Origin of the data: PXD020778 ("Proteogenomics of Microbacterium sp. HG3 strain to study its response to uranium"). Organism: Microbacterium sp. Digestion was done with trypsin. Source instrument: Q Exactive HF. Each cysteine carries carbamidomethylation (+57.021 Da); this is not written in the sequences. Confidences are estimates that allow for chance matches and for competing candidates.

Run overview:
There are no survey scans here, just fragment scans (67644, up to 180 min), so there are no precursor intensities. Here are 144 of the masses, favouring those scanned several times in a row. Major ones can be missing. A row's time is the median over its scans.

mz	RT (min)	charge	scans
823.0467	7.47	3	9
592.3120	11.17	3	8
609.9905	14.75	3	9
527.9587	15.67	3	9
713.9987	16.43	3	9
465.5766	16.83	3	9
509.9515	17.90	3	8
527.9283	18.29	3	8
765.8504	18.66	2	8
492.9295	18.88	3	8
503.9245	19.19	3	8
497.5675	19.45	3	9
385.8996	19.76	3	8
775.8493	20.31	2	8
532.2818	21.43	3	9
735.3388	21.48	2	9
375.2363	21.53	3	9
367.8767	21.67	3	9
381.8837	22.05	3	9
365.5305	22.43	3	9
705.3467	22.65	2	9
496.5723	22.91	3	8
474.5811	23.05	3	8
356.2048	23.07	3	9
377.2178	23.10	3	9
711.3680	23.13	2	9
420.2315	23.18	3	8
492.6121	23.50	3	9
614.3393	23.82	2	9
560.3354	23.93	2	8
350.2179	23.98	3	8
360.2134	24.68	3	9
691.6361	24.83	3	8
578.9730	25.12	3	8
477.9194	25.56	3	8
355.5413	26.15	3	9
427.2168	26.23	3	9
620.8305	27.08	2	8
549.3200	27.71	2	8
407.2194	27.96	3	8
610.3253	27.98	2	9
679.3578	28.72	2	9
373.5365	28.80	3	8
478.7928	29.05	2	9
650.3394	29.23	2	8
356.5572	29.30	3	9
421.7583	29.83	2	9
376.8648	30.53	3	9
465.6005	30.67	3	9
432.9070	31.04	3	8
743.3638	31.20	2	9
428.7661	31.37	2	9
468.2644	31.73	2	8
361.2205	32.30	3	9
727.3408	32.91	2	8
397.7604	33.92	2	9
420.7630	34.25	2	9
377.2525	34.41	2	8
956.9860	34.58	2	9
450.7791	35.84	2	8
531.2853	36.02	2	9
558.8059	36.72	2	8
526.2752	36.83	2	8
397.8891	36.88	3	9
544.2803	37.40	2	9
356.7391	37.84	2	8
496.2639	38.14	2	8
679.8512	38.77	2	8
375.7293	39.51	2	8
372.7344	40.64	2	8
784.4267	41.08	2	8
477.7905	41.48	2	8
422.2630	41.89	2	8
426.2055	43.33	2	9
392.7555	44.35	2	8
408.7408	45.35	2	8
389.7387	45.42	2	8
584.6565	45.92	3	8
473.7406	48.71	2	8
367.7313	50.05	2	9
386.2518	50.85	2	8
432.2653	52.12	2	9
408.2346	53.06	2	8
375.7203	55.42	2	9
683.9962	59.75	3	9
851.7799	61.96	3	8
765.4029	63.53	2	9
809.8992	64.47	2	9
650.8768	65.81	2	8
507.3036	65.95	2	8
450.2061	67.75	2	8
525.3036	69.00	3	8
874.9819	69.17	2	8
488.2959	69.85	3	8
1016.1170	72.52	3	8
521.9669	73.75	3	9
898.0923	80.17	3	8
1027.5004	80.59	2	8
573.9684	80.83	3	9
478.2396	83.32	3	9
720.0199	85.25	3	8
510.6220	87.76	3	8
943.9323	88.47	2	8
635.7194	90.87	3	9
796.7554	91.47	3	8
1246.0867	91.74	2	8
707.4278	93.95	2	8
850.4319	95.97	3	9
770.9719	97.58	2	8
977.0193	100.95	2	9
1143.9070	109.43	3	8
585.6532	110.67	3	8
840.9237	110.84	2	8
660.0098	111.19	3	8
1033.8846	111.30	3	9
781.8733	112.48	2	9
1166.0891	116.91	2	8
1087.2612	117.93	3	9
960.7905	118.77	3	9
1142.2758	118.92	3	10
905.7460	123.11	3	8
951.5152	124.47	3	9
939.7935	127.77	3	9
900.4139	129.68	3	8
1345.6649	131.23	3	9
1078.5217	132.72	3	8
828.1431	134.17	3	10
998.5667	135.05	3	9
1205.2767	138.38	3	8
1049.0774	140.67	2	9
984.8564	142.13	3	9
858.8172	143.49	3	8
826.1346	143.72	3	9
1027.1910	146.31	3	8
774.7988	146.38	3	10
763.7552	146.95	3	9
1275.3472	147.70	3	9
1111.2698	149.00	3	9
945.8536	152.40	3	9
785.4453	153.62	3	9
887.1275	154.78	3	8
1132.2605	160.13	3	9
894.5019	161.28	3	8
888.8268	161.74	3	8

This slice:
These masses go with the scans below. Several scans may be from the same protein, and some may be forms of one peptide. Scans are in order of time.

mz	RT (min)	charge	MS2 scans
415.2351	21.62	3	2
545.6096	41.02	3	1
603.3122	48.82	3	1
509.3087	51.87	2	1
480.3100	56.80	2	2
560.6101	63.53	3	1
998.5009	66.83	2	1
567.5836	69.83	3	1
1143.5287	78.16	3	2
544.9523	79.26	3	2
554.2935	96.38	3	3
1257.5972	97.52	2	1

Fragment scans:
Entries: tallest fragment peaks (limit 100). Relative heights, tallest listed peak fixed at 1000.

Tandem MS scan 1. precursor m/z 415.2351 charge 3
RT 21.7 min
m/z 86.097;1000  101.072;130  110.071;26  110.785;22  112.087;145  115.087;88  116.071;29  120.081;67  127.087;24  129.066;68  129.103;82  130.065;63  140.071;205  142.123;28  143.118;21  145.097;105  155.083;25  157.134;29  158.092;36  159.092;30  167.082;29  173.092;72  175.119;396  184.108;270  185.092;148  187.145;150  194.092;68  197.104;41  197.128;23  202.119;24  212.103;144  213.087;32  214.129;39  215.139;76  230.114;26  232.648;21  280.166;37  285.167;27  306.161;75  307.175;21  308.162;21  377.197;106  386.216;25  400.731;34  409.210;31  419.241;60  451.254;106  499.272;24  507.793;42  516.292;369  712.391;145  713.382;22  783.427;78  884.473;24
Plausible peptides: {"QTLTAGRPPFR": 0.99}
Matched peaks: 86.097 is imm. L/I | 175.119 is y1 | 516.292 is y4 | 187.145 is internal TL-CO | 112.087 is imm. R-NH3 | 712.391 is y6-NH3 | 212.103 is b2-H2O | 101.072 is a1 | 451.254 is y8++ | 145.097 is internal TA-CO | 783.427 is y7-NH3 | 215.139 is internal TL | 173.092 is internal TA | 129.066 is internal AG | 120.081 is imm. F | 419.241 is y3 | 507.793 is y9++ | 214.129 is internal GR | 158.092 is y1-NH3 | 400.731 is y7++ | 213.087 is b2-NH3 | 285.167 is internal AGR | 230.114 is b2 | 155.083 is internal TA-H2O | 386.216 is internal TAGR | 202.119 is a2 | 499.272 is y4-NH3 | 884.473 is y8-NH3 | 197.128 is internal TL-H2O

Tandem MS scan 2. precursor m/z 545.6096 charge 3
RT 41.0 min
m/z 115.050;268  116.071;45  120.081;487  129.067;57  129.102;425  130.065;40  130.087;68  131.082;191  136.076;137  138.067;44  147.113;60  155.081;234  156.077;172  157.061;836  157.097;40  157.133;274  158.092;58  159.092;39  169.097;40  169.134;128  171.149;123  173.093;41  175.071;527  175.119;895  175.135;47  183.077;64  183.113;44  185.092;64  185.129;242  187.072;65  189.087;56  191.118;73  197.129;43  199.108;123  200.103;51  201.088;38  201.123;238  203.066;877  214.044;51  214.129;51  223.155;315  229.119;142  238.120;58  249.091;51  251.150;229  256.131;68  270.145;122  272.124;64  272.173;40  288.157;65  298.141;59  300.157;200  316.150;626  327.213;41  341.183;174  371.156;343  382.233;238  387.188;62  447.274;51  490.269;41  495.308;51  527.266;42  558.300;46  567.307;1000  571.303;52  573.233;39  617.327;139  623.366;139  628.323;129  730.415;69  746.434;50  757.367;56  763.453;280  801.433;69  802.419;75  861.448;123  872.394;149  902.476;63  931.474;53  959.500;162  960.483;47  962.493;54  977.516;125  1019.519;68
Plausible peptides: {"SDLADPGTDGYVLRR": 0.99}
Matched peaks: 567.307 is y10++ | 175.119 is y1 | 203.066 is b2 | 316.150 is b3 | 175.071 is a2 | 371.156 is internal DPGT | 763.453 is y6 | 382.233 is y6++ | 300.157 is internal DLA | 136.076 is imm. Y | 256.131 is internal PGT | 1019.519 is y9-NH3 | 288.157 is a3 | 387.188 is b4 | 298.141 is b3-H2O | 238.120 is internal PGT-H2O | 158.092 is y1-NH3 | 746.434 is y6-NH3 | 558.300 is y10-H2O++ | 490.269 is y8++

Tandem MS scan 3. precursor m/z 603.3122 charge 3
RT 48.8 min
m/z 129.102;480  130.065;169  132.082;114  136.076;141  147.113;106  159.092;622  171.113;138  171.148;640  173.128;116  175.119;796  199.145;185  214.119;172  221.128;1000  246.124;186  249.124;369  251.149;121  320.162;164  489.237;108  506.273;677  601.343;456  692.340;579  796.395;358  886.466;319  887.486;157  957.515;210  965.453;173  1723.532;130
Plausible peptides: {"KKAPDGFVSWGEPSFR": 0.90}
Matched peaks: 175.119 is y1 | 506.273 is y4 | 159.092 is imm. W | 692.340 is y6 | 129.102 is b2++ | 965.453 is y8

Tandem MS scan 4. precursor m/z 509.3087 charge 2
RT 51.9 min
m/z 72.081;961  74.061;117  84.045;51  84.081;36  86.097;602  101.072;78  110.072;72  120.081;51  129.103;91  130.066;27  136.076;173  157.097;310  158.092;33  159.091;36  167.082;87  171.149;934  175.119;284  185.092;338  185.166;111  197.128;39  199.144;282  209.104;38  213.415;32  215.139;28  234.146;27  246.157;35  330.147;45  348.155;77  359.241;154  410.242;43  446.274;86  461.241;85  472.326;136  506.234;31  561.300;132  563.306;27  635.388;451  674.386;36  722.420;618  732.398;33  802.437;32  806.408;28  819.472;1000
Plausible peptides: {"VVPSYLLAR": 0.99}
Matched peaks: 819.472 is y7 | 72.081 is imm. V | 171.149 is a2 | 722.420 is y6 | 86.097 is imm. L/I | 635.388 is y5 | 185.092 is internal PS | 157.097 is internal PS-CO | 175.119 is y1 | 199.144 is b2 | 136.076 is imm. Y | 359.241 is y3 | 472.326 is y4 | 167.082 is internal PS-H2O | 461.241 is internal PSYL | 348.155 is internal PSY | 330.147 is internal PSY-H2O | 410.242 is y7++ | 197.128 is internal VP | 246.157 is y2 | 158.092 is y1-NH3

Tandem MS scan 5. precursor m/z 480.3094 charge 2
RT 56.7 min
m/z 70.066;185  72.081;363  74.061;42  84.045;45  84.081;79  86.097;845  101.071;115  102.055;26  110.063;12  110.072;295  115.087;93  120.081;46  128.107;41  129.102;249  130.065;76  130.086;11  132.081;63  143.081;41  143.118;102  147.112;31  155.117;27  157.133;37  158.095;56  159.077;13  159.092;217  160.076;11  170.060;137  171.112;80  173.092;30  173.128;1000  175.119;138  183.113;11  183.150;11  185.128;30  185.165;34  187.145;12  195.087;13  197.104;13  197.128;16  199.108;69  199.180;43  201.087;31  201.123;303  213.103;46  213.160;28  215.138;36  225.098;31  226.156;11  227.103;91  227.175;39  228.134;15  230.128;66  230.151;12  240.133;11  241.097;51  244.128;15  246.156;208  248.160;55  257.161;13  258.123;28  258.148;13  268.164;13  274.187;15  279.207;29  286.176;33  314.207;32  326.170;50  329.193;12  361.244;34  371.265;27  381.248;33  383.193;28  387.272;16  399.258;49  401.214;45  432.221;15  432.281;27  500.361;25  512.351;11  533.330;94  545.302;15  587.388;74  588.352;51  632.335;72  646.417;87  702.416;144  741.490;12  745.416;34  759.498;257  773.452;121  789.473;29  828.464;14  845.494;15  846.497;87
Plausible peptides: {"TVLLTALTK": 0.99}
Matched peaks: 173.128 is a2 | 86.097 is imm. L/I | 72.081 is imm. V | 201.123 is b2 | 759.498 is y7 | 129.102 is y1-H2O | 533.330 is y5 | 646.417 is y6 | 84.081 is imm. K-NH3 | 248.160 is y2 | 399.258 is internal LLTA | 199.180 is internal LL-CO | 74.061 is a1 | 227.175 is internal LL | 157.133 is internal AL-CO | 215.138 is internal LT | 185.165 is internal VL-CO | 361.244 is y3 | 286.176 is internal LTA | 314.207 is b3 | 147.112 is y1 | 173.092 is internal TA | 185.128 is internal AL | 213.160 is internal VL | 432.281 is y4 | 197.128 is internal LT-H2O | 268.164 is internal LTA-H2O | 230.151 is y2-H2O | 741.490 is y7-H2O | 187.145 is internal LT-CO | 130.086 is y1-NH3 | 183.113 is b2-H2O

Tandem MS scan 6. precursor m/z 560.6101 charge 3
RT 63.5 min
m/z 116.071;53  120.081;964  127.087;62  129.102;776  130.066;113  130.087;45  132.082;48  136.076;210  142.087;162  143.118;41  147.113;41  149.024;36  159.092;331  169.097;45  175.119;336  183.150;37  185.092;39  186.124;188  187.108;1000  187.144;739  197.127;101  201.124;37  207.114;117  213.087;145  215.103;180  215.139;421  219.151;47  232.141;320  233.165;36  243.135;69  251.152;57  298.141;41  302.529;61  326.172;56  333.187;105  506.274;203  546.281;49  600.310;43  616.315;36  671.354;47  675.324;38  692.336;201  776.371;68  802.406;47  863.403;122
Compared with scan 3, the neutral mass is about 128.11 Da lighter. Recurring here: scan 3's y1, y4 and y6.
Plausible peptides: {"KAPDGFVSWGEPSFR": 0.90}
Matched peaks: 120.081 is imm. F | 175.119 is y1 | 159.092 is imm. W | 506.274 is y4 | 692.336 is y6 | 776.371 is y14++ | 802.406 is b8 | 616.315 is b6

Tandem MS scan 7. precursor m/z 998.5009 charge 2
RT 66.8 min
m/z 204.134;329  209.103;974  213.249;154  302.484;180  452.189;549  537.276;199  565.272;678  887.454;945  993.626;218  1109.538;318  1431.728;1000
Plausible peptides: {"AHQDLPSGGFVPMENIVGK": 0.90}
Matched peaks: 1431.728 is y14 | 209.103 is b2 | 565.272 is b5 | 452.189 is b4 | 204.134 is y2 | 1109.538 is b11 | 537.276 is a5

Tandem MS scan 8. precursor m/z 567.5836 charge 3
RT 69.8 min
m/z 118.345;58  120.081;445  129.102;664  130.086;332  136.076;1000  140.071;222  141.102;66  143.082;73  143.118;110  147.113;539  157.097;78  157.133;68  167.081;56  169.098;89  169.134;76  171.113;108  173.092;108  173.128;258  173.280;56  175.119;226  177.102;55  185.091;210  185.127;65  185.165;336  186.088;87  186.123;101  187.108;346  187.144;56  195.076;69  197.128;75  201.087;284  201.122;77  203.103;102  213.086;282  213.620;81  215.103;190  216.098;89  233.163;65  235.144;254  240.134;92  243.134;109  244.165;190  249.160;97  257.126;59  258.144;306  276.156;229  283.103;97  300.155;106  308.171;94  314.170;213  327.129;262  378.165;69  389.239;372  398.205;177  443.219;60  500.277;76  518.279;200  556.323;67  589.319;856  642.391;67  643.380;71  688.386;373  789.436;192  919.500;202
Plausible peptides: unknown

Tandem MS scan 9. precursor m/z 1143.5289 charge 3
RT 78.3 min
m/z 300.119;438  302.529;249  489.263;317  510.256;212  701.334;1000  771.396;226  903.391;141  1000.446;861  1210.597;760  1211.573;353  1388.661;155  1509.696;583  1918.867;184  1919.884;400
Plausible peptides: {"VRGDTIETSWQDSEVSGAPSDPLPSDPDWAGR isolated at M+1": 0.90}
Matched peaks: 701.334 is y6 | 1000.446 is y9 | 1210.597 is y11 | 1509.696 is y14 | 300.119 is internal PSD | 1919.884 is b18 M+1 | 489.263 is y4 | 771.396 is b7 | 510.256 is internal PSDPL | 1918.867 is b18 | 1388.661 is b12 | 903.391 is y8

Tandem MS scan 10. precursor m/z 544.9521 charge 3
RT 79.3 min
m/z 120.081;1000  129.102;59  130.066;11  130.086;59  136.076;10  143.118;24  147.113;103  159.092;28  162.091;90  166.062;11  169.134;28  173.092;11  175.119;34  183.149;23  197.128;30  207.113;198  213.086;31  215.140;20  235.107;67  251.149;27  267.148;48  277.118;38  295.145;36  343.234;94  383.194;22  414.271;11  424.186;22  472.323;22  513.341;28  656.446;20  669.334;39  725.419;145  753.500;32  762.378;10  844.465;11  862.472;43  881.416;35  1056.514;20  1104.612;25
Plausible peptides: {"FSFFELHPDVAPVK": 0.99}
Matched peaks: 120.081 is imm. F | 207.113 is a2 | 725.419 is y7 | 147.113 is y1 | 343.234 is y3 | 235.107 is b2 | 130.086 is y1-NH3 | 129.102 is y1-H2O | 267.148 is internal FF-CO | 862.472 is y8 | 277.118 is internal FE | 295.145 is internal FF | 213.086 is internal PD | 197.128 is internal PV | 513.341 is y5 | 169.134 is internal PV-CO | 251.149 is internal LH | 1104.612 is y10 | 383.194 is internal PDVA | 424.186 is internal FFE | 844.465 is y8-H2O | 414.271 is y4
Apparently also in the isolation window: VVHDFAPDPLALALR [z=3] - 175.119 is y1 | 472.323 is y4 | 656.446 is y6 | 669.334 is b6 | 753.500 is y7 | 881.416 is b8

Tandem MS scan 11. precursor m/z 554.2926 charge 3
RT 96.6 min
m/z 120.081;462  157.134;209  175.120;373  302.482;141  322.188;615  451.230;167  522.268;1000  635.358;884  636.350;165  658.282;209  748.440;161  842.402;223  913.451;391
Plausible peptides: {"EQRDEIAALIAEFR": 0.99}
Matched peaks: 522.268 is y4 | 635.358 is y5 | 322.188 is y2 | 120.081 is imm. F | 913.451 is b8 | 175.120 is y1 | 842.402 is b7 | 658.282 is b5 | 451.230 is y3 | 748.440 is y6

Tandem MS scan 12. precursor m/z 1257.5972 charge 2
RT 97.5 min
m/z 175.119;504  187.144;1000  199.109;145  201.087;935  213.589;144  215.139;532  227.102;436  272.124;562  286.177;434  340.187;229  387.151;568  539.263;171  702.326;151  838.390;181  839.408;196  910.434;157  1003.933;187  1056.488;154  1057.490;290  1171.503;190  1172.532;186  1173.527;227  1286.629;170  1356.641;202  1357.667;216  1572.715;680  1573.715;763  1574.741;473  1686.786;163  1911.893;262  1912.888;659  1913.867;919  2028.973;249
Plausible peptides: none found

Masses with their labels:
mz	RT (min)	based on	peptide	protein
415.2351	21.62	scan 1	QTLTAGRPPFR	Neutral metalloproteinase (A0AAJ5VBV7)
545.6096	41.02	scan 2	SDLADPGTDGYVLRR	-
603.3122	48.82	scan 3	KKAPDGFVSWGEPSFR	DUF3516 domain-containing protein (A0AAD3X240)
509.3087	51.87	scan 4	VVPSYLLAR	Neutral metalloproteinase (A0AAJ5VBV7)
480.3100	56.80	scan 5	TVLLTALTK	DUF3516 domain-containing protein (A0AAD3X240)
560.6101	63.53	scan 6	KAPDGFVSWGEPSFR	DUF3516 domain-containing protein (A0AAD3X240)
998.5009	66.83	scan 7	AHQDLPSGGFVPMENIVGK	-
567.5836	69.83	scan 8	no label	-
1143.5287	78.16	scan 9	VRGDTIETSWQDSEVSGAPSDPLPSDPDWAGR isolated at M+1	-
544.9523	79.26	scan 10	FSFFELHPDVAPVK	-
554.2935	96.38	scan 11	EQRDEIAALIAEFR	DUF3516 domain-containing protein (A0AAD3X240)
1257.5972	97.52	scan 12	no label	-

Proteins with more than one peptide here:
- Scans 1 and 4: 2 peptides of Neutral metalloproteinase (PWF71_01640, A0AAJ5VBV7, Microbacterium maritypicum). These scans cover residues 12-20 and 36-46 of its 356 residues.
- Scans 3, 5, 6 and 11: 4 peptides of DUF3516 domain-containing protein (F6W70_11165, A0AAD3X240, Microbacterium maritypicum). These scans cover residues 262-275, 335-343 and 406-421 of its 844 residues.